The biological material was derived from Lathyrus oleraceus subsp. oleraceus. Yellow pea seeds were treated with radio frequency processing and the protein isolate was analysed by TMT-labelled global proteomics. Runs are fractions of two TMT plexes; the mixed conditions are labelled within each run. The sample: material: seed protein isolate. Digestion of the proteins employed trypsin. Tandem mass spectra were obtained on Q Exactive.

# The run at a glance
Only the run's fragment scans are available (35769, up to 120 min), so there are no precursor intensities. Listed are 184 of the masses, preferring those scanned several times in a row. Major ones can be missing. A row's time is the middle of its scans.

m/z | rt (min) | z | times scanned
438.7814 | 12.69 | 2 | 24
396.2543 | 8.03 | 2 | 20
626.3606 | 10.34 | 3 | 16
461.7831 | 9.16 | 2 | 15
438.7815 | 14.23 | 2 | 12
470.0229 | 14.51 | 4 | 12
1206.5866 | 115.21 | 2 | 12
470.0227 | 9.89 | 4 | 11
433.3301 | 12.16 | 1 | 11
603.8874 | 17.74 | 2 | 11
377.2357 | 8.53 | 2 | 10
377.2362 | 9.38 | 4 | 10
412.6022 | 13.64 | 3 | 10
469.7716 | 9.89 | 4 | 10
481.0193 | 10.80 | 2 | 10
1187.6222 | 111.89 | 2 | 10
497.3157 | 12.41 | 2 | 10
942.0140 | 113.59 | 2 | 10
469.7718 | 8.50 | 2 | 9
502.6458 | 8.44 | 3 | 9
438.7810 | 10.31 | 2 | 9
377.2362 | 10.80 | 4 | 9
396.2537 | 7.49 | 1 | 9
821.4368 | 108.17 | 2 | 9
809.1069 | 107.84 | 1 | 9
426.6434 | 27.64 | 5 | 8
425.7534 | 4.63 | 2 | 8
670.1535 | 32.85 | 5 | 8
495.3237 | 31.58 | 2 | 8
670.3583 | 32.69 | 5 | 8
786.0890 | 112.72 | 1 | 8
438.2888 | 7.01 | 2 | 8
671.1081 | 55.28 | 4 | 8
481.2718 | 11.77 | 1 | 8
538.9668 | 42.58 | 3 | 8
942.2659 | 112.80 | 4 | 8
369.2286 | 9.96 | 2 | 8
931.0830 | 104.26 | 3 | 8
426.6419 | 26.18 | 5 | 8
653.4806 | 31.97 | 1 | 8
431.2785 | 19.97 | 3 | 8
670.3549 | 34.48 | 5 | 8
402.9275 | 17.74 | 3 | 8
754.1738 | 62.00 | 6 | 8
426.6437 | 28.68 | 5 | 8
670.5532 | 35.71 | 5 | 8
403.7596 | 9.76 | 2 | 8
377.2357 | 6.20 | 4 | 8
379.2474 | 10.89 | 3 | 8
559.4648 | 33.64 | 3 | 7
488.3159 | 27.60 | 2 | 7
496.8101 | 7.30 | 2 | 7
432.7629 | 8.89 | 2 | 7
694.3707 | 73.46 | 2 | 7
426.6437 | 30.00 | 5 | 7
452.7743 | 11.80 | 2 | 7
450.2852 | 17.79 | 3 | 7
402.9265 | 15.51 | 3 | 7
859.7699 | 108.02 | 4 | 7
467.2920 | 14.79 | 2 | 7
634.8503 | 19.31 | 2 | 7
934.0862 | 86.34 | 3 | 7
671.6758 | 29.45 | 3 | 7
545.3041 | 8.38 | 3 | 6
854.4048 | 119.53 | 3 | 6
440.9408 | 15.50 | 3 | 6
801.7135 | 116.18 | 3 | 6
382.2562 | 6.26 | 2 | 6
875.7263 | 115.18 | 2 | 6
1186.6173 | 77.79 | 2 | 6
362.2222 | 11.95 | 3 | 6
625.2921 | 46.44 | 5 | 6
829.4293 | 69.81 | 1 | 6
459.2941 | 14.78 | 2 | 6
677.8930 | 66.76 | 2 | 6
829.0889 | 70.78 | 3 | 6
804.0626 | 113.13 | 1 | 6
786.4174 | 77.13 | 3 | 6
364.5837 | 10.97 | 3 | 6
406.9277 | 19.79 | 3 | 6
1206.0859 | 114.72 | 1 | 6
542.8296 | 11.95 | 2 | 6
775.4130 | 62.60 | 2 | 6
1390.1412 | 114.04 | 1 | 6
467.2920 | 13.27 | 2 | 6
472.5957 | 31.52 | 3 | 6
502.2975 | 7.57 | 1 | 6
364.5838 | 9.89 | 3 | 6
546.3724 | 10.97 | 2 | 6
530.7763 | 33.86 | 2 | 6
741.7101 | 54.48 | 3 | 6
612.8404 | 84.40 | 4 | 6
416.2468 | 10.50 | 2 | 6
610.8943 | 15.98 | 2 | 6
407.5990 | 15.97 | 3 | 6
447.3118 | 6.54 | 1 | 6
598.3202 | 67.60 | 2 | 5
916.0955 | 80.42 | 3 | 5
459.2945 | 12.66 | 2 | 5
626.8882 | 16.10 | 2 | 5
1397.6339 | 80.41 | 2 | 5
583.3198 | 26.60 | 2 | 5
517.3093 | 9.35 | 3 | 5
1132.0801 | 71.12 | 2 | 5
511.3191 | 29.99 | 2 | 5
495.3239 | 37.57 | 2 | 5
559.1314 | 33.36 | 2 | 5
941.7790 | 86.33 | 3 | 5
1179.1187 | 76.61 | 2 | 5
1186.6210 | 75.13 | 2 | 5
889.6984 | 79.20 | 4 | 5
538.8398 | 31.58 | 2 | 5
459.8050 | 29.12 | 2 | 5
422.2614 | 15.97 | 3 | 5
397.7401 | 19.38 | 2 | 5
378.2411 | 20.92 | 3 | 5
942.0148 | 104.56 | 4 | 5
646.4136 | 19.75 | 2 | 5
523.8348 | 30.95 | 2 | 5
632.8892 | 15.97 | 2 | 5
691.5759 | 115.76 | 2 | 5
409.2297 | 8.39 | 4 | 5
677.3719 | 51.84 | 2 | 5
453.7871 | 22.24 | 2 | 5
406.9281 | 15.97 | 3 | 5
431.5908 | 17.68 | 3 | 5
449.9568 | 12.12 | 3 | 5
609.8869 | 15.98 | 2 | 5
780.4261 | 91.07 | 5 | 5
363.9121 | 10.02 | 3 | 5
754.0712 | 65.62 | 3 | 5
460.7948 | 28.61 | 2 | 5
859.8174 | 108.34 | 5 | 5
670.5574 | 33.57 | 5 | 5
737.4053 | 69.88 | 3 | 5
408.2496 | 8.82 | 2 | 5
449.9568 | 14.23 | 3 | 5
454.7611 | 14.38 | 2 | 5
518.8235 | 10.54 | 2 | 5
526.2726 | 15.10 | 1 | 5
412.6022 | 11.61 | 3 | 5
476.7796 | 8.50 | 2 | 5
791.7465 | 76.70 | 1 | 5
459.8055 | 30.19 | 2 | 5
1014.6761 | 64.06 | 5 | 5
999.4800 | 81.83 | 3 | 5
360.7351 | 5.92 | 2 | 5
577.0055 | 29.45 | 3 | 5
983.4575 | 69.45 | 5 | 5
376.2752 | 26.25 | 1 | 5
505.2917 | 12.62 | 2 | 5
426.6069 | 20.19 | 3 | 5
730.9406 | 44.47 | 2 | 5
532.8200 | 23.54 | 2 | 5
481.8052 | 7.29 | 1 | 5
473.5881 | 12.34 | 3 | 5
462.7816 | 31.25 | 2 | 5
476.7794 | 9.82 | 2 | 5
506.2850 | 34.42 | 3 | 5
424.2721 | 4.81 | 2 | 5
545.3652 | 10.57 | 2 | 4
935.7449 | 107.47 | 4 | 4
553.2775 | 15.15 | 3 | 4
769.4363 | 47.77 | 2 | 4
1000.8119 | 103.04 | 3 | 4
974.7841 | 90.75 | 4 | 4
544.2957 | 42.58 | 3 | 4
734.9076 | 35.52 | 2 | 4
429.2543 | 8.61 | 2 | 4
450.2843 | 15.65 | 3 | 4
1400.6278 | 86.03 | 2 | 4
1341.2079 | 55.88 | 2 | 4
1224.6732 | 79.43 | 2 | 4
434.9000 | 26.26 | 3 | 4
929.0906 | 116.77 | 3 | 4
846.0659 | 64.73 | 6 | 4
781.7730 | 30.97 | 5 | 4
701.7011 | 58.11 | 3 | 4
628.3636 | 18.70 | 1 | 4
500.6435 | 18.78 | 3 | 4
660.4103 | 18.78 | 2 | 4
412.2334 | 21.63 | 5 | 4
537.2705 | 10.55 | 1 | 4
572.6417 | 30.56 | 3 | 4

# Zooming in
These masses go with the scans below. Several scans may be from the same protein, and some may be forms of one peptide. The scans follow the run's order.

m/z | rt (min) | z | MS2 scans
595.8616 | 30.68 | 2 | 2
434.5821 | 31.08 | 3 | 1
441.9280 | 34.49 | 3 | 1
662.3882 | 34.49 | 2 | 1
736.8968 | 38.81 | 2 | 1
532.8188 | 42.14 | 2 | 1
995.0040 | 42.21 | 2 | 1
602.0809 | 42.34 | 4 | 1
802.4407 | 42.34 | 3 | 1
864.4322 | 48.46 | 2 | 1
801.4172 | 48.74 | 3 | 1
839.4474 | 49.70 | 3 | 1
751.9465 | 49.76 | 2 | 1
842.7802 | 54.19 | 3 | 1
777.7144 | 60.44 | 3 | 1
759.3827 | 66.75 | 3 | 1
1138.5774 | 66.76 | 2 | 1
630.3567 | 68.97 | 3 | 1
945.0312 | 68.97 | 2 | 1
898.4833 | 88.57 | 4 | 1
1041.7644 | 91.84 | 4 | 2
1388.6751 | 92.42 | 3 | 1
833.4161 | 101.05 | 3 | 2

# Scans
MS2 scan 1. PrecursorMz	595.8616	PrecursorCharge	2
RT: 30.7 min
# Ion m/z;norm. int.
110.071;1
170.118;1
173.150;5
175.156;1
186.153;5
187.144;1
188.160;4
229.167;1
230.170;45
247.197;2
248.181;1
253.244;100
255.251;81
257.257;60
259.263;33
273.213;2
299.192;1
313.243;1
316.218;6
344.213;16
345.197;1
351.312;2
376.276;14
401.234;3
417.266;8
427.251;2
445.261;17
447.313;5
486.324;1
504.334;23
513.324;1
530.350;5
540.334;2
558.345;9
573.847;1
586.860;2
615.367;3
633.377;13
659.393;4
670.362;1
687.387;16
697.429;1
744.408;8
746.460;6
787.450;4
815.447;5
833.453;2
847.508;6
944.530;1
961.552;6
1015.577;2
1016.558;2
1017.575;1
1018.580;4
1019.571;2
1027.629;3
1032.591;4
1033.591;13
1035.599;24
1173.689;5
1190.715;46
Labelled peaks: 1190.715 -> parent; 230.170 -> cleaved tag; 504.334 -> y3; 445.261 -> b2; 344.213 -> b1; 687.387 -> b4; 376.276 -> y1; 633.377 -> y4; 558.345 -> b3; 417.266 -> a2; 744.408 -> b5; 746.460 -> y5; 847.508 -> y6; 316.218 -> a1; 530.350 -> a3; 447.313 -> y2; 815.447 -> b6; 787.450 -> a6; 659.393 -> a4; 615.367 -> y4-H2O; 427.251 -> b2-H2O; 586.860 -> parent-H2O++; 540.334 -> b3-H2O; 486.324 -> y3-H2O; 670.362 -> b4-NH3
Likeliest peptide: [+229.1629]-NTLEGAK[+229.1629] (confidence 99%)

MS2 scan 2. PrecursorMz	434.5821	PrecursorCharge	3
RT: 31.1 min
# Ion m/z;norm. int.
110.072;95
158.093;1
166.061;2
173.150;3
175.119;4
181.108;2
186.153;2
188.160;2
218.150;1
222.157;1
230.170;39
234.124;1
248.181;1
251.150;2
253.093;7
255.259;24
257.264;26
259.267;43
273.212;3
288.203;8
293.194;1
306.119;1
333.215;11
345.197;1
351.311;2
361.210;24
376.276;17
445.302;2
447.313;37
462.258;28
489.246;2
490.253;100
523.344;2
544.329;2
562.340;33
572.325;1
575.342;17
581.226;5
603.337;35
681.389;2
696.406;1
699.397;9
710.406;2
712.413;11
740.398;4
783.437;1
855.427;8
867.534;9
Labelled peaks: 490.253 -> b2; 110.072 -> immonium H; 230.170 -> cleaved tag; 447.313 -> y2; 603.337 -> b3; 562.340 -> y3; 462.258 -> a2; 361.210 -> b1; 376.276 -> y1; 575.342 -> a3; 333.215 -> a1; 699.397 -> y4; 855.427 -> b5; 253.093 -> HD internal; 740.398 -> b4; 251.150 -> LH internal; 544.329 -> y3-H2O; 681.389 -> y4-H2O
Likeliest peptide: [+229.1629]-MELHDAK[+229.1629] (confidence 99%)

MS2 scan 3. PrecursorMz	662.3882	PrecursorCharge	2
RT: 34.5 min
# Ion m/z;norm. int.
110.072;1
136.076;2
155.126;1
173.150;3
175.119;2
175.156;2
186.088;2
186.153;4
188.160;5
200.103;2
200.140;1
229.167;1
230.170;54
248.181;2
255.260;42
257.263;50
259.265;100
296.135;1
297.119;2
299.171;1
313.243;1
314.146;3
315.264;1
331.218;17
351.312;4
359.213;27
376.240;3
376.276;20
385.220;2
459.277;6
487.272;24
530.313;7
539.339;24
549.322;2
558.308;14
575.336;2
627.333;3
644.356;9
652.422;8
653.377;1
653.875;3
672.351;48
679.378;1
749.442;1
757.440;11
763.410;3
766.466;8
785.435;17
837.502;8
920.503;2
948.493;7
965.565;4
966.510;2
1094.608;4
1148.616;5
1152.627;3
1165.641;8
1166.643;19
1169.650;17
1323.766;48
Labelled peaks: 230.170 -> cleaved tag; 672.351 -> b4; 1323.766 -> parent; 359.213 -> b1; 539.339 -> y2; 487.272 -> b2; 376.276 -> y1; 785.435 -> b5; 331.218 -> a1; 558.308 -> b3; 757.440 -> a5; 644.356 -> a4; 766.466 -> y4; 837.502 -> y5; 652.422 -> y3; 530.313 -> a3; 948.493 -> b6; 459.277 -> a2; 965.565 -> y6; 653.875 -> parent-NH3++; 314.146 -> QAN internal; 136.076 -> immonium Y; 920.503 -> a6; 653.377 -> parent-H2O++; 749.442 -> y4-NH3; 299.171 -> ANI internal
Likeliest peptide: [+229.1629]-EQANIYK[+229.1629] (confidence 99%)

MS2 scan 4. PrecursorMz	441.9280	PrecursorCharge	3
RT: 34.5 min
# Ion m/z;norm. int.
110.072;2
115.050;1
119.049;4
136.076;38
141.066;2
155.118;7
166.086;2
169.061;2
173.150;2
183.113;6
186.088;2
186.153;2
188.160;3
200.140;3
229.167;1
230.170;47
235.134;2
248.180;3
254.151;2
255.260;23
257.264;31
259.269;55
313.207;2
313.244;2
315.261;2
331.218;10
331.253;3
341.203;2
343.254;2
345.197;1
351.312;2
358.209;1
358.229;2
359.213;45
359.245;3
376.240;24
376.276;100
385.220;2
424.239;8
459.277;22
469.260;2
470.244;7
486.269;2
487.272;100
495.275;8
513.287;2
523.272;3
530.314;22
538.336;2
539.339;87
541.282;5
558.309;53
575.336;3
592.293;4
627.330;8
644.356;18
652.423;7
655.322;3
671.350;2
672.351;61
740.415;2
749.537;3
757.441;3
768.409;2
Same neutral mass as scan 3, in a different charge state and at about the same time. Shared peaks include that scan's b1, b2, b3, b4, y1, y2 and y3.
Labelled peaks: 487.272 -> b2; 376.276 -> y1; 539.339 -> y2; 672.351 -> b4; 558.309 -> b3; 230.170 -> cleaved tag; 359.213 -> b1; 136.076 -> immonium Y; 530.314 -> a3; 459.277 -> a2; 644.356 -> a4; 331.218 -> a1; 652.423 -> y3; 470.244 -> b2-NH3; 541.282 -> b3-NH3; 359.245 -> y1-NH3; 655.322 -> b4-NH3; 186.088 -> AN internal; 469.260 -> b2-H2O; 768.409 -> b5-NH3
Likeliest peptide: [+229.1629]-EQANIYK[+229.1629] (confidence 98%)

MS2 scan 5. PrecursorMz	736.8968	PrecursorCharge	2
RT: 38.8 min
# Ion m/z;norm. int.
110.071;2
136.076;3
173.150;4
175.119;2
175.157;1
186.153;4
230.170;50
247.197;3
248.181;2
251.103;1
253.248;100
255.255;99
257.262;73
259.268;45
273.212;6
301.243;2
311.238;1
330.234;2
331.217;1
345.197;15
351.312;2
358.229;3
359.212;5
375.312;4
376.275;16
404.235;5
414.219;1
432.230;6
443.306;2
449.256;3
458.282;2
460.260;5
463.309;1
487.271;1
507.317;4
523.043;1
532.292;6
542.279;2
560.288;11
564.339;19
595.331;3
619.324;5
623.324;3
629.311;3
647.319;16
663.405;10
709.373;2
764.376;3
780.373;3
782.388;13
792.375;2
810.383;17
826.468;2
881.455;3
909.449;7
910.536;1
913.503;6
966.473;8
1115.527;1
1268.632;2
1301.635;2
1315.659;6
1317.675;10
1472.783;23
Labelled peaks: 230.170 -> cleaved tag; 1472.783 -> parent; 564.339 -> y3; 810.383 -> b5; 647.319 -> b4; 376.275 -> y1; 345.197 -> b1; 782.388 -> a5; 560.288 -> b3; 663.405 -> y4; 966.473 -> b7; 909.449 -> b6; 432.230 -> b2; 913.503 -> y6; 532.292 -> a3; 404.235 -> a2; 619.324 -> a4; 507.317 -> y2; 881.455 -> a6; 136.076 -> immonium Y; 629.311 -> b4-H2O; 826.468 -> y5; 792.375 -> b5-H2O; 542.279 -> b3-H2O; 414.219 -> b2-H2O
Likeliest peptide: [+229.1629]-DSQSYVGMK[+229.1629] (confidence 99%)

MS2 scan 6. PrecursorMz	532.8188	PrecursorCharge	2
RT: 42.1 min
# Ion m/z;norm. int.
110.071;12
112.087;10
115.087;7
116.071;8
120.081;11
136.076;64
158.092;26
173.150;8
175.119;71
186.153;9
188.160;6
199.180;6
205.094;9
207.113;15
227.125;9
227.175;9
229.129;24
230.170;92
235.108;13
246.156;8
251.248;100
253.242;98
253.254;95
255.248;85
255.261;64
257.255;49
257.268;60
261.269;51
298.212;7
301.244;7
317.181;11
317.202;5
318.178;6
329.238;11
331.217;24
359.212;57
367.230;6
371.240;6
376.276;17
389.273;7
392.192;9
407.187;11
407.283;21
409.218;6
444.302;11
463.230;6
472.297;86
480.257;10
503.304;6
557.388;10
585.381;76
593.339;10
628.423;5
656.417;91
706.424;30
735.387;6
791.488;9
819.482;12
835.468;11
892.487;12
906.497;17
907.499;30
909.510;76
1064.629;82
Labelled peaks: 230.170 -> cleaved tag; 656.417 -> b4; 472.297 -> b2; 1064.629 -> parent; 585.381 -> b3; 175.119 -> y1; 136.076 -> immonium Y; 359.212 -> b1; 706.424 -> y6; 158.092 -> y1-NH3; 229.129 -> y2-NH3; 331.217 -> a1; 819.482 -> b5; 444.302 -> a2; 480.257 -> y4; 112.087 -> immonium R-NH3; 557.388 -> a3; 593.339 -> y5; 392.192 -> y3-NH3; 791.488 -> a5; 246.156 -> y2; 298.212 -> LIA internal; 463.230 -> y4-NH3; 409.218 -> y3; 628.423 -> a4
Likeliest peptide: [+229.1629]-ELIAYAR (confidence 99%)

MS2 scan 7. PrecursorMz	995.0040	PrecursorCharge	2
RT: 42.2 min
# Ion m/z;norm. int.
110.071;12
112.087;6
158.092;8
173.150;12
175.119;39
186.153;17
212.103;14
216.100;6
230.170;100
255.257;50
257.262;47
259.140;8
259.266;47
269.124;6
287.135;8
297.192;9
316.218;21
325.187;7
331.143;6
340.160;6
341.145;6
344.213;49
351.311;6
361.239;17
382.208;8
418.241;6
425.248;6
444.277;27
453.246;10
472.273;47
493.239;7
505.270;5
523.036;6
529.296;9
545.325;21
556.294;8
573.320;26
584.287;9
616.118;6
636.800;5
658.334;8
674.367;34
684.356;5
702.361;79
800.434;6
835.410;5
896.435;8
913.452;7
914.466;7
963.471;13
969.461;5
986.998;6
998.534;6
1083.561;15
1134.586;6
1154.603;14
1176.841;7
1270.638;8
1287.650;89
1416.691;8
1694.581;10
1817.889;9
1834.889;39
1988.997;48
Labelled peaks: 230.170 -> cleaved tag; 1287.650 -> y14; 702.361 -> b4; 344.213 -> b1; 1988.997 -> parent; 472.273 -> b2; 175.119 -> y1; 674.367 -> a4; 444.277 -> a2; 573.320 -> b3; 545.325 -> a3; 316.218 -> a1; 1083.561 -> b9; 212.103 -> PGG internal; 1154.603 -> b10; 963.471 -> y10; 453.246 -> PGGLGA internal; 287.135 -> AQS internal; 382.208 -> PGGLG internal; 556.294 -> b3-NH3; 896.435 -> b7-NH3; 158.092 -> y1-NH3; 1416.691 -> y15; 259.140 -> y2-NH3; 325.187 -> PGGL internal; 913.452 -> b7; 269.124 -> AQS-H2O internal; 418.241 -> y4; 216.100 -> QS internal; 112.087 -> immonium R-NH3; 341.145 -> EPGG internal; 331.143 -> MAQ internal; 835.410 -> y8; 684.356 -> b4-H2O; 505.270 -> y5
Likeliest peptide: [+229.1629]-NQTEPGGLGAMAQSAATR (confidence 99%)

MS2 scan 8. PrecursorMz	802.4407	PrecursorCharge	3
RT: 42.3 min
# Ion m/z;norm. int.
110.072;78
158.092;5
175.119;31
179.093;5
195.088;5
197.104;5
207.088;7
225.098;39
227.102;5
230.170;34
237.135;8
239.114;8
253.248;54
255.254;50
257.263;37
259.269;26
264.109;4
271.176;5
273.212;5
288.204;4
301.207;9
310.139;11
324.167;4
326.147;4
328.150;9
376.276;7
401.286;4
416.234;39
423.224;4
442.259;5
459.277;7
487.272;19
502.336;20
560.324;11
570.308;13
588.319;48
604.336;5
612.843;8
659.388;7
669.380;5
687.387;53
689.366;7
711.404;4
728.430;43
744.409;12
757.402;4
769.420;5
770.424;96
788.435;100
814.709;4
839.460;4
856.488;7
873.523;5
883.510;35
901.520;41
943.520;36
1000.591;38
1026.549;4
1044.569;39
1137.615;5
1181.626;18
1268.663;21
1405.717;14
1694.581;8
Labelled peaks: 788.435 -> b6; 770.424 -> b6-H2O; 110.072 -> immonium H; 687.387 -> b5; 588.319 -> b4; 728.430 -> y6; 901.520 -> b7; 1044.569 -> y9; 225.098 -> HS internal; 416.234 -> b2; 1000.591 -> b8; 943.520 -> y8; 883.510 -> b7-H2O; 230.170 -> cleaved tag; 175.119 -> y1; 1268.663 -> y11; 502.336 -> y4; 487.272 -> b3; 1181.626 -> y10; 1405.717 -> y12; 570.308 -> b4-H2O; 560.324 -> b9-H2O++; 310.139 -> PET-H2O internal; 301.207 -> b1; 328.150 -> PET internal; 239.114 -> HT internal; 612.843 -> b10++; 237.135 -> VH internal; 459.277 -> a3; 207.088 -> HS-H2O internal; 856.488 -> y7; 659.388 -> a5; 227.102 -> PE internal; 158.092 -> y1-NH3; 669.380 -> b5-H2O; 873.523 -> a7; 271.176 -> y2-NH3; 197.104 -> HS-CO internal; 273.212 -> a1; 1026.549 -> y9-H2O; 326.147 -> SHT internal; 288.204 -> y2; 401.286 -> y3; 711.404 -> y6-NH3; 839.460 -> y7-NH3; 324.167 -> VHS internal
Likeliest peptide: [+229.1629]-ADATVTIVHSHTSQPETIIR (confidence 99%)

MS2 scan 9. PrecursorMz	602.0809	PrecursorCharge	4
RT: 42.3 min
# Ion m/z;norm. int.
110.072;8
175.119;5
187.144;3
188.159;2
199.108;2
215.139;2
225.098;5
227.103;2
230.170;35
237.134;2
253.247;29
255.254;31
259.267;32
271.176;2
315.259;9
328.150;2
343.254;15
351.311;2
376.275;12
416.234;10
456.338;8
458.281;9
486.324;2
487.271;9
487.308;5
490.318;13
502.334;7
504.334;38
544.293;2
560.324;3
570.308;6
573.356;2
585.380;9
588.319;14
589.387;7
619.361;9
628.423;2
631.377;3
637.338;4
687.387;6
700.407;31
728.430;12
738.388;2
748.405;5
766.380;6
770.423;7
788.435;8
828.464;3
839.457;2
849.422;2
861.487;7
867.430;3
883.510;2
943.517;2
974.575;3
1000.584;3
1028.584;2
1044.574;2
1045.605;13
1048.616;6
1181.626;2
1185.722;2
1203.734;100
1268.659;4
The same neutral mass as scan 8, at another charge and at about the same time. Shared peaks include scan 8's b8, y1, y4, y6, y8, y9, y10 and y11.
Labelled peaks: 230.170 -> cleaved tag; 588.319 -> b4; 728.430 -> y6; 416.234 -> b2; 487.271 -> b3; 788.435 -> b6; 110.072 -> immonium H; 502.334 -> y4; 770.423 -> b6-H2O; 570.308 -> b4-H2O; 687.387 -> b5; 175.119 -> y1; 1268.659 -> y11; 1000.584 -> b8; 631.377 -> y5; 560.324 -> b9-H2O++; 883.510 -> b7-H2O; 1044.574 -> y9; 943.517 -> y8; 1181.626 -> y10; 271.176 -> y2-NH3
Likeliest peptide: [+229.1629]-ADATVTIVHSHTSQPETIIR (confidence 99%)

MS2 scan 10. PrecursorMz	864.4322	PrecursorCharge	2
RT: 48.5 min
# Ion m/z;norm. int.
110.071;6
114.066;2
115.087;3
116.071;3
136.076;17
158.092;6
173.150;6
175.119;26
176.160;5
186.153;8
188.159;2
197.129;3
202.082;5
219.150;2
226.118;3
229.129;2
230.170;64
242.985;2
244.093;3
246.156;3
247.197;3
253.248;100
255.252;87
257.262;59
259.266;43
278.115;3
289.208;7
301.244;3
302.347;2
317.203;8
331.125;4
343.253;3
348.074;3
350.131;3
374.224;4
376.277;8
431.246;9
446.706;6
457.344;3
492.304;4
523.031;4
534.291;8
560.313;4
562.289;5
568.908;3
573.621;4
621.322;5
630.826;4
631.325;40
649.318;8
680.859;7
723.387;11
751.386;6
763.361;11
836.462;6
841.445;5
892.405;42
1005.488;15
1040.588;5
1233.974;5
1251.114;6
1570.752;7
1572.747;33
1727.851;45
Labelled peaks: 230.170 -> cleaved tag; 1727.851 -> parent; 892.405 -> b7; 175.119 -> y1; 136.076 -> immonium Y; 1005.488 -> b8; 763.361 -> b6; 431.246 -> b3; 534.291 -> a4; 317.203 -> b1; 649.318 -> b5; 289.208 -> a1; 158.092 -> y1-NH3; 836.462 -> y7; 562.289 -> b4; 621.322 -> a5; 560.313 -> y5; 331.125 -> SNE internal; 374.224 -> b2; 246.156 -> y2; 229.129 -> y2-NH3
Likeliest peptide: [+229.1629]-SGGMSNELYNSIAR (confidence 99%)

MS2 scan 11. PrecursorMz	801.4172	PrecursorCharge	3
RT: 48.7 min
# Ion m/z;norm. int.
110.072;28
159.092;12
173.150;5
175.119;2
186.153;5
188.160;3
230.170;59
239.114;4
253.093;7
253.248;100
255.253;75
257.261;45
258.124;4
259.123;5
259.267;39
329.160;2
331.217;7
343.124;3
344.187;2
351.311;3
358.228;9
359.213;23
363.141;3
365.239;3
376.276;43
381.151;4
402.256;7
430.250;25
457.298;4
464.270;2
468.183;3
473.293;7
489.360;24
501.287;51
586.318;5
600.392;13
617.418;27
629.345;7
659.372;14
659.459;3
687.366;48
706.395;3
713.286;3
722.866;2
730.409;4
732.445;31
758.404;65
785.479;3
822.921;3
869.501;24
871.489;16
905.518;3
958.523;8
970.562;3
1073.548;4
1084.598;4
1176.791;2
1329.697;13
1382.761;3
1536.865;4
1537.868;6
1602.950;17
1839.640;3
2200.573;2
Labelled peaks: 758.404 -> b5; 230.170 -> cleaved tag; 501.287 -> b3; 687.366 -> b4; 376.276 -> y1; 732.445 -> y4; 110.072 -> immonium H; 617.418 -> y3; 430.250 -> b2; 489.360 -> y2; 869.501 -> y5; 359.213 -> b1; 871.489 -> b6; 659.372 -> a4; 1329.697 -> y11; 600.392 -> y3-NH3; 159.092 -> immonium W; 958.523 -> b7; 402.256 -> a2; 473.293 -> a3; 331.217 -> a1; 253.093 -> HD internal; 586.318 -> y9++; 381.151 -> HDQ internal; 730.409 -> a5; 1073.548 -> b8; 239.114 -> TH internal; 1084.598 -> y8; 258.124 -> AW internal; 822.921 -> y14++; 329.160 -> AAW internal; 722.866 -> y12++
Likeliest peptide: [+229.1629]-EAAWALSN[+0.9840]GTSGGTHDQIK[+229.1629] (confidence 99%)

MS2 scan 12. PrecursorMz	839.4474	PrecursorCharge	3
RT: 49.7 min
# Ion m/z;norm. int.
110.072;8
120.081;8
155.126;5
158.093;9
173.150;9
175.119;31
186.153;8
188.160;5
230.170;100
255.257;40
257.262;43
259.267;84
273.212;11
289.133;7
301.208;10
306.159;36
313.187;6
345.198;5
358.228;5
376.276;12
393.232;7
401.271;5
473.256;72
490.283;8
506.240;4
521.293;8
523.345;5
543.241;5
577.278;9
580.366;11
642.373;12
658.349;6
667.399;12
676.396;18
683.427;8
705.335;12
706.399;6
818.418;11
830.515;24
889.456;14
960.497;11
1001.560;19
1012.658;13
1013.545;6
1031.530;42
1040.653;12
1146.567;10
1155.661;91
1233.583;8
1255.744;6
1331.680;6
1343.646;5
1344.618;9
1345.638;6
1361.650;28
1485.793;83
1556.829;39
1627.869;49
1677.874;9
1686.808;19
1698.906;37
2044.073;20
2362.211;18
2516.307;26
Labelled peaks: 230.170 -> cleaved tag; 1485.793 -> b10; 473.256 -> b3; 1627.869 -> b12; 1031.530 -> y10; 1556.829 -> b11; 1698.906 -> b13; 306.159 -> y2; 175.119 -> y1; 1361.650 -> y13; 2516.307 -> parent; 830.515 -> b4; 2044.073 -> y17; 1686.808 -> y16; 889.456 -> y8; 1012.658 -> a6; 705.335 -> y6; 1040.653 -> b6; 642.373 -> b8++; 960.497 -> y9; 818.418 -> y7; 273.212 -> a1; 301.208 -> b1; 1146.567 -> y11; 577.278 -> y5; 158.093 -> y1-NH3; 1344.618 -> y13-NH3; 1233.583 -> y12; 683.427 -> DK[+229.1629]PL internal; 289.133 -> y2-NH3; 313.187 -> AIQ internal; 358.228 -> b2; 1343.646 -> y13-H2O; 506.240 -> y4
Likeliest peptide: [+229.1629]-AGDK[+229.1629]PLDQSDAAAIQAAEMR (confidence 99%)

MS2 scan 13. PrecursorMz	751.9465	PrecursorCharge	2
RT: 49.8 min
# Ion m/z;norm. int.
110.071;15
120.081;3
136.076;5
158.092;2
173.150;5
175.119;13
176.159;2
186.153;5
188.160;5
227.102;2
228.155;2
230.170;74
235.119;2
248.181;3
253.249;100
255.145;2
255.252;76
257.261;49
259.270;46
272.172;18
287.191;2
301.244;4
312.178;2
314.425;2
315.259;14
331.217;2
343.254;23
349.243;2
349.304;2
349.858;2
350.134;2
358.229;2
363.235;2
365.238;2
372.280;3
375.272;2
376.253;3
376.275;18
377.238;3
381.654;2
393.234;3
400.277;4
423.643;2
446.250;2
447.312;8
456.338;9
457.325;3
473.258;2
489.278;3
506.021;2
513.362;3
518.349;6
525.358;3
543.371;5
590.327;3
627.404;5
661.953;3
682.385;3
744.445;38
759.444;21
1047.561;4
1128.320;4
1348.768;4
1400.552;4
Labelled peaks: 230.170 -> cleaved tag; 744.445 -> y5; 343.254 -> b1; 759.444 -> b5; 376.275 -> y1; 315.259 -> a1; 456.338 -> b2; 447.312 -> y2; 518.349 -> y3; 543.371 -> b3; 1047.561 -> y8; 525.358 -> b3-H2O
Likeliest peptide: [+229.1629]-LLSTDPEAAK[+229.1629] (confidence 90%)

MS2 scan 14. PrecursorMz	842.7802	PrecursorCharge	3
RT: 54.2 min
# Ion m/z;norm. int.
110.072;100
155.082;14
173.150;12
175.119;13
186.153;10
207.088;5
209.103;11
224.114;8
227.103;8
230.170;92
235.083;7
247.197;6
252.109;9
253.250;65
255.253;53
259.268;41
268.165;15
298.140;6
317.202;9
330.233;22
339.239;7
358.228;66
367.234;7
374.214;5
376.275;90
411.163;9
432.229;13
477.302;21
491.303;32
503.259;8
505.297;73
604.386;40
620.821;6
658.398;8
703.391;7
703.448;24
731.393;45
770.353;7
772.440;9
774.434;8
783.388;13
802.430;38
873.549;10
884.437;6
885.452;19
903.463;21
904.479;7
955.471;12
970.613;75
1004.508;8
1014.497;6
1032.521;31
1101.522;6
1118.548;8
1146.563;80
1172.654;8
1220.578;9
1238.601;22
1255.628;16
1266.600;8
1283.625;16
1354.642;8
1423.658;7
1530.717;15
Labelled peaks: 110.072 -> immonium H; 230.170 -> cleaved tag; 376.275 -> y1; 1146.563 -> b8; 970.613 -> y7; 505.297 -> b2; 358.228 -> b1; 731.393 -> b4; 604.386 -> y3; 802.430 -> b5; 491.303 -> y2; 1032.521 -> b7; 703.448 -> y4; 330.233 -> a1; 477.302 -> a2; 1255.628 -> a9; 1283.625 -> b9; 268.165 -> PGL internal; 155.082 -> PG internal; 209.103 -> HA internal; 252.109 -> NH internal; 411.163 -> HASD internal; 224.114 -> NH-CO internal; 227.103 -> PE internal; 1266.600 -> b9-NH3; 774.434 -> a5; 770.353 -> b12-NH3++; 367.234 -> PGLV internal; 298.140 -> PEA internal
Likeliest peptide: [+229.1629]-QFPEATENHASDPGLVLDK[+229.1629] (confidence 99%)

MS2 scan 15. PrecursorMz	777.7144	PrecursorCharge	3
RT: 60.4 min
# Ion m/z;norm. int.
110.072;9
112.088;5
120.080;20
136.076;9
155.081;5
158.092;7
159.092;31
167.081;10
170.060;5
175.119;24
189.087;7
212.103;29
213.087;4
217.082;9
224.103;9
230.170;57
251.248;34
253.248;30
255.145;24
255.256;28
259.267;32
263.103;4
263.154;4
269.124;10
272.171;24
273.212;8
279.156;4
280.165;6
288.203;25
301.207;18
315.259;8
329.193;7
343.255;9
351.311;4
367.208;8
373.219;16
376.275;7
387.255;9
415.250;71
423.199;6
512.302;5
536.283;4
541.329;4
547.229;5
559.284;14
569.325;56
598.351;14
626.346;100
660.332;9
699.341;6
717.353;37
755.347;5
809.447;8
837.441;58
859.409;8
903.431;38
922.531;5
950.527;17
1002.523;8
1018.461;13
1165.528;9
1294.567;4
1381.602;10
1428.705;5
Labelled peaks: 626.346 -> b5; 415.250 -> b2; 837.441 -> b7; 230.170 -> cleaved tag; 569.325 -> b4; 903.431 -> y8; 717.353 -> y7; 159.092 -> immonium W; 212.103 -> NP internal; 175.119 -> y1; 272.171 -> y2; 255.145 -> y2-NH3; 120.080 -> immonium F; 301.207 -> b1; 950.527 -> b8; 373.219 -> y3; 559.284 -> y5; 598.351 -> a5; 1018.461 -> y9; 269.124 -> NPG internal; 1381.602 -> y12; 217.082 -> SE internal; 387.255 -> a2; 1165.528 -> y10; 660.332 -> y6; 273.212 -> a1; 809.447 -> a7; 189.087 -> SE-CO internal; 158.092 -> y1-NH3; 423.199 -> PGGPN internal; 699.341 -> y7-H2O; 512.302 -> b3; 155.081 -> PG internal; 922.531 -> a8; 112.088 -> immonium R-NH3; 1428.705 -> b12; 541.329 -> a4; 536.283 -> PGGPNI internal; 263.103 -> FD internal; 1294.567 -> y11
Likeliest peptide: [+229.1629]-ANPGGPNISEFDWGTGETPR (confidence 99%)

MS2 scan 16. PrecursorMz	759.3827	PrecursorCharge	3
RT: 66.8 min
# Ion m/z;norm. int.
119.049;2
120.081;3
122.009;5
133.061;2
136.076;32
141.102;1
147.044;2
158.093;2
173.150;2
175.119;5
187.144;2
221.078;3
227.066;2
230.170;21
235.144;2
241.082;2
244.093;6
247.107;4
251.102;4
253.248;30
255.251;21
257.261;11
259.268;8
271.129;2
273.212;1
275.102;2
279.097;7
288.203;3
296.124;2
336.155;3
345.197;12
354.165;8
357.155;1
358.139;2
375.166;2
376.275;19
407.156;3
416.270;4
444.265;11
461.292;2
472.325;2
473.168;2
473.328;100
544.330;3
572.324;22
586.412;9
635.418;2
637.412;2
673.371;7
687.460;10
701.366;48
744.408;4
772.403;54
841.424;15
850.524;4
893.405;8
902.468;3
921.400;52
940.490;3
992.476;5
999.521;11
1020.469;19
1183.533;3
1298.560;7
Labelled peaks: 473.328 -> y2; 772.403 -> b5; 921.400 -> b6; 701.366 -> b4; 136.076 -> immonium Y; 572.324 -> b3; 230.170 -> cleaved tag; 376.275 -> y1; 1020.469 -> b7; 345.197 -> b1; 444.265 -> b2; 687.460 -> y4; 586.412 -> y3; 893.405 -> a6; 1298.560 -> b9; 673.371 -> a4; 279.097 -> YD internal; 244.093 -> DQ internal; 992.476 -> a7; 416.270 -> a2; 744.408 -> a5; 850.524 -> y5; 251.102 -> YD-CO internal; 407.156 -> YDQ internal; 544.330 -> a3; 1183.533 -> b8
Likeliest peptide: [+229.1629]-DVQEAC[+45.9877]VYDQYTLPK[+229.1629] (confidence 90%)

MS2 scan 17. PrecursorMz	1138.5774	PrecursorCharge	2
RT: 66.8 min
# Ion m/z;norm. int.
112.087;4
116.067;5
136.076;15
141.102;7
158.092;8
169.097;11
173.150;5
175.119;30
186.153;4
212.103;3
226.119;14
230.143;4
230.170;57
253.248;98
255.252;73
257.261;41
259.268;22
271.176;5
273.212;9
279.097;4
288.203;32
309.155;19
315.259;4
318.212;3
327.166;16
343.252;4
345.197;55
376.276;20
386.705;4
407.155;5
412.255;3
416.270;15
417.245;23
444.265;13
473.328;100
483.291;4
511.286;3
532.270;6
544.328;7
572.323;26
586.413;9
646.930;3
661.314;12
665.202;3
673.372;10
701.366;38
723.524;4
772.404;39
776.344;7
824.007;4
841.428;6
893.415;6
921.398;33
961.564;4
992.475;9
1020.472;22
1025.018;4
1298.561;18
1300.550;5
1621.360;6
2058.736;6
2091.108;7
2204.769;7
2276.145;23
The same neutral mass as scan 16, at another charge and at about the same time. The peaks in common include that scan's b4, b5, b6, b7, b9, y1, y2 and y3.
Labelled peaks: 473.328 -> y2; 230.170 -> cleaved tag; 345.197 -> b1; 772.404 -> b5; 701.366 -> b4; 921.398 -> b6; 572.323 -> b3; 2276.145 -> parent; 1020.472 -> b7; 376.276 -> y1; 1298.561 -> b9; 416.270 -> a2; 136.076 -> immonium Y; 444.265 -> b2; 673.372 -> a4; 586.413 -> y3; 992.475 -> a7; 544.328 -> a3; 407.155 -> YDQ internal; 961.564 -> y6-NH3
Likeliest peptide: [+229.1629]-DVQEAC[+45.9877]VYDQYTLPK[+229.1629] (confidence 90%)

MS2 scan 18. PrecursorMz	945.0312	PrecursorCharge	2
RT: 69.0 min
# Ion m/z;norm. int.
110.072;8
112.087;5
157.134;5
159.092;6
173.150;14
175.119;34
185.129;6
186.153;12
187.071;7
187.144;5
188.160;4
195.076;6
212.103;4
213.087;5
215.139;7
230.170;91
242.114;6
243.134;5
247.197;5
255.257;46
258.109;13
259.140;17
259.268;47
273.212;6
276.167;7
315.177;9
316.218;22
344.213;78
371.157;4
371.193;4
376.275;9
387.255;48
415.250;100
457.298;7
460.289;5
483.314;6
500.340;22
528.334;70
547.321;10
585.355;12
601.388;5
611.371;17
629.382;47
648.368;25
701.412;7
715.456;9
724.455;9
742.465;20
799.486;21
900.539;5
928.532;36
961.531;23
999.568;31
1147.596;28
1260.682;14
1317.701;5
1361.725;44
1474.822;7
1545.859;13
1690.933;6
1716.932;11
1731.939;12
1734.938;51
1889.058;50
Labelled peaks: 415.250 -> b2; 230.170 -> cleaved tag; 344.213 -> b1; 528.334 -> b3; 1889.058 -> parent; 387.255 -> a2; 629.382 -> b4; 1361.725 -> y13; 928.532 -> b7; 175.119 -> y1; 999.568 -> b8; 1147.596 -> y11; 648.368 -> y6; 961.531 -> y9; 500.340 -> a3; 316.218 -> a1; 799.486 -> b6; 742.465 -> b5; 259.140 -> y2-NH3; 611.371 -> b4-H2O; 1260.682 -> y12; 258.109 -> GEA internal; 1545.859 -> y15; 547.321 -> y5; 724.455 -> b5-H2O; 215.139 -> IT internal; 1474.822 -> y14; 276.167 -> y2; 187.071 -> GE internal; 185.129 -> AI internal; 243.134 -> LE internal; 157.134 -> AI-CO internal; 900.539 -> a7; 601.388 -> a4; 187.144 -> IT-CO internal; 460.289 -> y4; 112.087 -> immonium R-NH3; 371.193 -> IGEA internal
Likeliest peptide: [+229.1629]-NAITIGEALETSALTR (confidence 99%)

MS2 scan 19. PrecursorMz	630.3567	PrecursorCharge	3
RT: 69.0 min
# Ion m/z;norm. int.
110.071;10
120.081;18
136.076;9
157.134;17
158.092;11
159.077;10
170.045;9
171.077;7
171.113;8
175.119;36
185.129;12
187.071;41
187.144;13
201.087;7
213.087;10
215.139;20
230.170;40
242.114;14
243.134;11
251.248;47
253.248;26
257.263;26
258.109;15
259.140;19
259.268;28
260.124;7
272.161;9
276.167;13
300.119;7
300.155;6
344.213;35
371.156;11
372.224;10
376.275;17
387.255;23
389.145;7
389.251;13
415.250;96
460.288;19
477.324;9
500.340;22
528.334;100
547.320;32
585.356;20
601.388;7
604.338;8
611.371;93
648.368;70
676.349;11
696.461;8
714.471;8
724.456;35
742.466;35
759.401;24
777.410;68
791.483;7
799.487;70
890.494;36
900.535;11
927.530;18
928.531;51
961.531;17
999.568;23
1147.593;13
Same neutral mass as scan 18, at another charge and at about the same time. The peaks in common include that scan's b8, y1, y2, y4, y5, y6, y9 and y11.
Labelled peaks: 528.334 -> b3; 415.250 -> b2; 611.371 -> b4-H2O; 799.487 -> b6; 648.368 -> y6; 777.410 -> y7; 928.531 -> b7; 187.071 -> GE internal; 230.170 -> cleaved tag; 175.119 -> y1; 890.494 -> y8; 724.456 -> b5-H2O; 742.466 -> b5; 344.213 -> b1; 547.320 -> y5; 759.401 -> y7-H2O; 999.568 -> b8; 387.255 -> a2; 500.340 -> a3; 215.139 -> IT internal; 259.140 -> y2-NH3; 460.288 -> y4; 961.531 -> y9; 157.134 -> AI-CO internal; 258.109 -> GEA internal; 242.114 -> TSA-H2O internal; 1147.593 -> y11; 276.167 -> y2; 389.251 -> y3; 187.144 -> IT-CO internal; 185.129 -> AI internal; 900.535 -> a7; 158.092 -> y1-NH3; 243.134 -> LE internal; 372.224 -> y3-NH3; 159.077 -> SA internal; 272.161 -> TIG internal; 714.471 -> a5; 171.113 -> IG internal; 260.124 -> TSA internal; 201.087 -> EA internal; 300.155 -> IGE internal
Likeliest peptide: [+229.1629]-NAITIGEALETSALTR (confidence 99%)

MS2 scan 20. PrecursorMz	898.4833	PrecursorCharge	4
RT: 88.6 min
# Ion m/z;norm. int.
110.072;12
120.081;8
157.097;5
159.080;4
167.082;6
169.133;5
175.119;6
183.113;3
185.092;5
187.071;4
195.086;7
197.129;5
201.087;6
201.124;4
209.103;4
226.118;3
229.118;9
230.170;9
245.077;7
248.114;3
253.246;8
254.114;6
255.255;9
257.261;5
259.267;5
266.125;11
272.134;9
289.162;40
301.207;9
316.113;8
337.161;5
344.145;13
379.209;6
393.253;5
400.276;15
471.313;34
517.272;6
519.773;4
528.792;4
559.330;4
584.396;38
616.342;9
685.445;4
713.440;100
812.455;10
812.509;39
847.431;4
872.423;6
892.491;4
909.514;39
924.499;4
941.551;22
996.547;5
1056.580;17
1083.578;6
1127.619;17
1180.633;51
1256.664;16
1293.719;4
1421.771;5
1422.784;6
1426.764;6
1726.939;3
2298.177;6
Labelled peaks: 713.440 -> b5; 1180.633 -> y11; 289.162 -> y2; 812.509 -> b6; 909.514 -> y8; 584.396 -> b4; 471.313 -> b3; 941.551 -> b7; 1127.619 -> b9; 1056.580 -> b8; 1256.664 -> b10; 400.276 -> b2; 344.145 -> VED internal; 110.072 -> immonium H; 266.125 -> AHG internal; 272.134 -> y2-NH3; 229.118 -> EV internal; 301.207 -> b1; 230.170 -> cleaved tag; 616.342 -> y5; 316.113 -> EDA internal; 120.081 -> immonium F; 245.077 -> ED internal; 195.086 -> HG internal; 517.272 -> y4; 167.082 -> PS-H2O internal; 1426.764 -> b12; 201.087 -> AE internal; 1083.578 -> y10; 175.119 -> y1; 2298.177 -> b21; 1422.784 -> y14 M+1; 379.209 -> HGAI internal; 337.161 -> AHGA internal; 1421.771 -> y14; 185.092 -> PS internal; 996.547 -> y9; 393.253 -> PPVV internal; 157.097 -> PS-CO internal; 169.133 -> PV-CO internal; 197.129 -> PV internal; 201.124 -> EV-CO internal; 1293.719 -> y12; 187.071 -> DA internal; 685.445 -> a5; 209.103 -> AH internal; 892.491 -> y8-NH3
Likeliest peptide: [+229.1629]-AVAIEVEDAEVAFTTSVAHGAIPSSPPVVLDNR (confidence 99%)

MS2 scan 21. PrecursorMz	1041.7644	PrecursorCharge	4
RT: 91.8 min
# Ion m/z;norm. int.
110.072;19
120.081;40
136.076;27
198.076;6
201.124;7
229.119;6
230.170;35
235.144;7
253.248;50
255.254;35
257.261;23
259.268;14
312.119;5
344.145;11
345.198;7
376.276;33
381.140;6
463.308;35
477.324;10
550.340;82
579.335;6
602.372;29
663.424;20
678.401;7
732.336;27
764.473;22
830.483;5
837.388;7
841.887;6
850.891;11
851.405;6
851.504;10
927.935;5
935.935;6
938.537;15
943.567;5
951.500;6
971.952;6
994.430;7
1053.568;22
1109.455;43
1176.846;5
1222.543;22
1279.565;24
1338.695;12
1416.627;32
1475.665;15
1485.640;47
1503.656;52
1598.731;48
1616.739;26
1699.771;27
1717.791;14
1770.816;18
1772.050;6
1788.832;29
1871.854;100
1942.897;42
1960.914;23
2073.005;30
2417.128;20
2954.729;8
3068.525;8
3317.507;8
Labelled peaks: 1871.854 -> b16-H2O; 550.340 -> y3; 1503.656 -> b12; 1598.731 -> b13-H2O; 1485.640 -> b12-H2O; 1109.455 -> b8; 1942.897 -> b17-H2O; 120.081 -> immonium F; 463.308 -> y2; 230.170 -> cleaved tag; 376.276 -> y1; 1416.627 -> b11; 1788.832 -> b15; 136.076 -> immonium Y; 732.336 -> b5; 1699.771 -> b14-H2O; 1616.739 -> b13; 1279.565 -> b10; 1960.914 -> b17; 1222.543 -> b9; 1053.568 -> y8; 764.473 -> y5; 663.424 -> y4; 2417.128 -> b21; 110.072 -> immonium H; 1770.816 -> b15-H2O; 1475.665 -> a12; 938.537 -> y7; 1717.791 -> b14; 1338.695 -> y11; 850.891 -> b14-NH3++; 344.145 -> DDI internal; 851.504 -> y6; 345.198 -> b1; 201.124 -> SI internal; 994.430 -> b7; 971.952 -> b17-H2O++; 229.119 -> DI internal
Likeliest peptide: [+229.1629]-DASNDFDDIGHSITATALLDDFYVGDIDSSTISSK[+229.1629] (confidence 99%)

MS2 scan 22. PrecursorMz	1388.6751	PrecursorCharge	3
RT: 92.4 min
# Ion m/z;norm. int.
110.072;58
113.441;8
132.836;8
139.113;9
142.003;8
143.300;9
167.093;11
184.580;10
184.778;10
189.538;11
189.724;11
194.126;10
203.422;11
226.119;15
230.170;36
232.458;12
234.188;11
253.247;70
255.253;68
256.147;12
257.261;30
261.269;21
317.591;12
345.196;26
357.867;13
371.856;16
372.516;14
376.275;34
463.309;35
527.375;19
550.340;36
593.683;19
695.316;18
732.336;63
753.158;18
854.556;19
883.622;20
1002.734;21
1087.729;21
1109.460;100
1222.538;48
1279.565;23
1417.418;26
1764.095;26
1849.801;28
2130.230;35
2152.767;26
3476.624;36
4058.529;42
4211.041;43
The same neutral mass as scan 21, at another charge. Recurring here: scan 21's b1, b5, b8, b9, b10, y1, y2 and y3.
Labelled peaks: 1109.460 -> b8; 732.336 -> b5; 110.072 -> immonium H; 1222.538 -> b9; 230.170 -> cleaved tag; 550.340 -> y3; 463.309 -> y2; 376.275 -> y1; 345.196 -> b1; 1279.565 -> b10
Likeliest peptide: [+229.1629]-DASNDFDDIGHSITATALLDDFYVGDIDSSTISSK[+229.1629] (confidence 60%)

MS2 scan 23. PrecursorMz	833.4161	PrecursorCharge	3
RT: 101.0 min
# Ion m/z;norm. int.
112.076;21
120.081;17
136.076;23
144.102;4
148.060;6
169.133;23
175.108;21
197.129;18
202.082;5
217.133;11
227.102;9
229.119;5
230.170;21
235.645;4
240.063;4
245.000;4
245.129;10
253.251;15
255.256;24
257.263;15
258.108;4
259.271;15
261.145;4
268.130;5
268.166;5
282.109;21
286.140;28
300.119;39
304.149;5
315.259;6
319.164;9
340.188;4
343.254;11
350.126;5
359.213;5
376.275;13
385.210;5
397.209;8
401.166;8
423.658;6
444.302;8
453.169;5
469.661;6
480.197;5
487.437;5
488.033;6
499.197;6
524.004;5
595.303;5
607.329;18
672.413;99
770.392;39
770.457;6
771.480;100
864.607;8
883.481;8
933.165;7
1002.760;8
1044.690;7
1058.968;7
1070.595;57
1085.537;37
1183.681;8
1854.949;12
Labelled peaks: 770.392 -> b4; 1085.537 -> b7; 136.076 -> immonium Y; 230.170 -> cleaved tag; 607.329 -> b3; 120.081 -> immonium F; 883.481 -> b5; 148.060 -> y1; 359.213 -> b1; 261.145 -> y2
Likeliest peptide: [+229.1629]-ETFYISDPVIGYTDYPFLE (confidence 80%)

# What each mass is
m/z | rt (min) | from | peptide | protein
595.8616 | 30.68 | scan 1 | [+229.1629]-NTLEGAK[+229.1629] | 5,10-methylenetetrahydrofolate dehydrogenase-5,10-methenyltetrahydrofolate cyclohydrolase (Q9ZTV0)
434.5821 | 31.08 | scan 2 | [+229.1629]-MELHDAK[+229.1629] | Seed maturation protein (A0A9D5ASK2)
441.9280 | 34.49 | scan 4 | [+229.1629]-EQANIYK[+229.1629] | Seed maturation protein (A0A9D5ASK2)
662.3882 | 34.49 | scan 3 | [+229.1629]-EQANIYK[+229.1629] | Seed maturation protein (A0A9D5ASK2)
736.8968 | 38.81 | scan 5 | [+229.1629]-DSQSYVGMK[+229.1629] | 5,10-methylenetetrahydrofolate dehydrogenase-5,10-methenyltetrahydrofolate cyclohydrolase (Q9ZTV0)
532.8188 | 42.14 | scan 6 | [+229.1629]-ELIAYAR | ATP citrate synthase (A0A9D5BMQ5)
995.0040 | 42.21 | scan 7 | [+229.1629]-NQTEPGGLGAMAQSAATR | SMP domain-containing protein (A0A9D4W4V1)
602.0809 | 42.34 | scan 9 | [+229.1629]-ADATVTIVHSHTSQPETIIR | 5,10-methylenetetrahydrofolate dehydrogenase-5,10-methenyltetrahydrofolate cyclohydrolase (Q9ZTV0)
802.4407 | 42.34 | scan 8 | [+229.1629]-ADATVTIVHSHTSQPETIIR | 5,10-methylenetetrahydrofolate dehydrogenase-5,10-methenyltetrahydrofolate cyclohydrolase (Q9ZTV0)
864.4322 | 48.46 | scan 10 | [+229.1629]-SGGMSNELYNSIAR | ATP citrate synthase (A0A9D5BMQ5)
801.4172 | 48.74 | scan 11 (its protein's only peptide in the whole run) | [+229.1629]-EAAWALSN[+0.9840]GTSGGTHDQIK[+229.1629] | Importin subunit alpha (A0A9D5BN01) (rests on one peptide)
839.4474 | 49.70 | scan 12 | [+229.1629]-AGDK[+229.1629]PLDQSDAAAIQAAEMR | SMP domain-containing protein (A0A9D4W4V1)
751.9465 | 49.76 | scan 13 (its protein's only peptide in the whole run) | [+229.1629]-LLSTDPEAAK[+229.1629] | Beta-adaptin-like protein (A0A9D4VQP4) (rests on one peptide)
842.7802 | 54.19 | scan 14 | [+229.1629]-QFPEATENHASDPGLVLDK[+229.1629] | SMP domain-containing protein (A0A9D4W4V1)
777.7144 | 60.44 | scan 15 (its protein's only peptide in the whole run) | [+229.1629]-ANPGGPNISEFDWGTGETPR | MBD domain-containing protein (A0A9D4X7X2) (rests on one peptide)
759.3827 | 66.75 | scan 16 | [+229.1629]-DVQEAC[+45.9877]VYDQYTLPK[+229.1629] | 40S ribosomal protein S26 (A0A9D5AEU6)
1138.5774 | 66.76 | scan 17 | [+229.1629]-DVQEAC[+45.9877]VYDQYTLPK[+229.1629] | 40S ribosomal protein S26 (A0A9D5AEU6)
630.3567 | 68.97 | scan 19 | [+229.1629]-NAITIGEALETSALTR | SMP domain-containing protein (A0A9D4W4V1)
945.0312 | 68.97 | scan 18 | [+229.1629]-NAITIGEALETSALTR | SMP domain-containing protein (A0A9D4W4V1)
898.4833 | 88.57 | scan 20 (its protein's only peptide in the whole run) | [+229.1629]-AVAIEVEDAEVAFTTSVAHGAIPSSPPVVLDNR | 4-hydroxyphenylpyruvate dioxygenase (A0A9D5B8M1) (rests on one peptide)
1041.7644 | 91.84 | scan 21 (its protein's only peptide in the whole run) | [+229.1629]-DASNDFDDIGHSITATALLDDFYVGDIDSSTISSK[+229.1629] | Cytochrome b5 heme-binding domain-containing protein (A0A9D4VWP6) (rests on one peptide)
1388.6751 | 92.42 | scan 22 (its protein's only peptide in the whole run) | [+229.1629]-DASNDFDDIGHSITATALLDDFYVGDIDSSTISSK[+229.1629] (uncertain) | Cytochrome b5 heme-binding domain-containing protein (A0A9D4VWP6), if the peptide is right (rests on one peptide)
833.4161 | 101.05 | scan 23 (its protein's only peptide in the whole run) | [+229.1629]-ETFYISDPVIGYTDYPFLE (uncertain) | 12-oxophytodienoate reductase 2 (A0A9D5BAX1), if the peptide is right (rests on one peptide)

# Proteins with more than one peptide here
- Scans 1, 5, 8 and 9: 3 peptides of 5,10-methylenetetrahydrofolate dehydrogenase-5,10-methenyltetrahydrofolate cyclohydrolase (Q9ZTV0). These scans cover residues 45-53, 183-202 and 281-287 of its 294 residues.
- Scans 2, 3 and 4: 2 peptides of Seed maturation protein (KIW84_042425, A0A9D5ASK2). These scans cover residues 17-23 and 57-63 of its 121 residues.
- Scans 6 and 10: 2 peptides of ATP citrate synthase (KIW84_014433, A0A9D5BMQ5). These scans cover residues 121-127 and 176-189 of its 608 residues.
- Scans 7, 12, 14, 18 and 19: 4 peptides of SMP domain-containing protein (KIW84_061671, A0A9D4W4V1). These scans cover residues 13-67 and 72-89 of its 161 residues.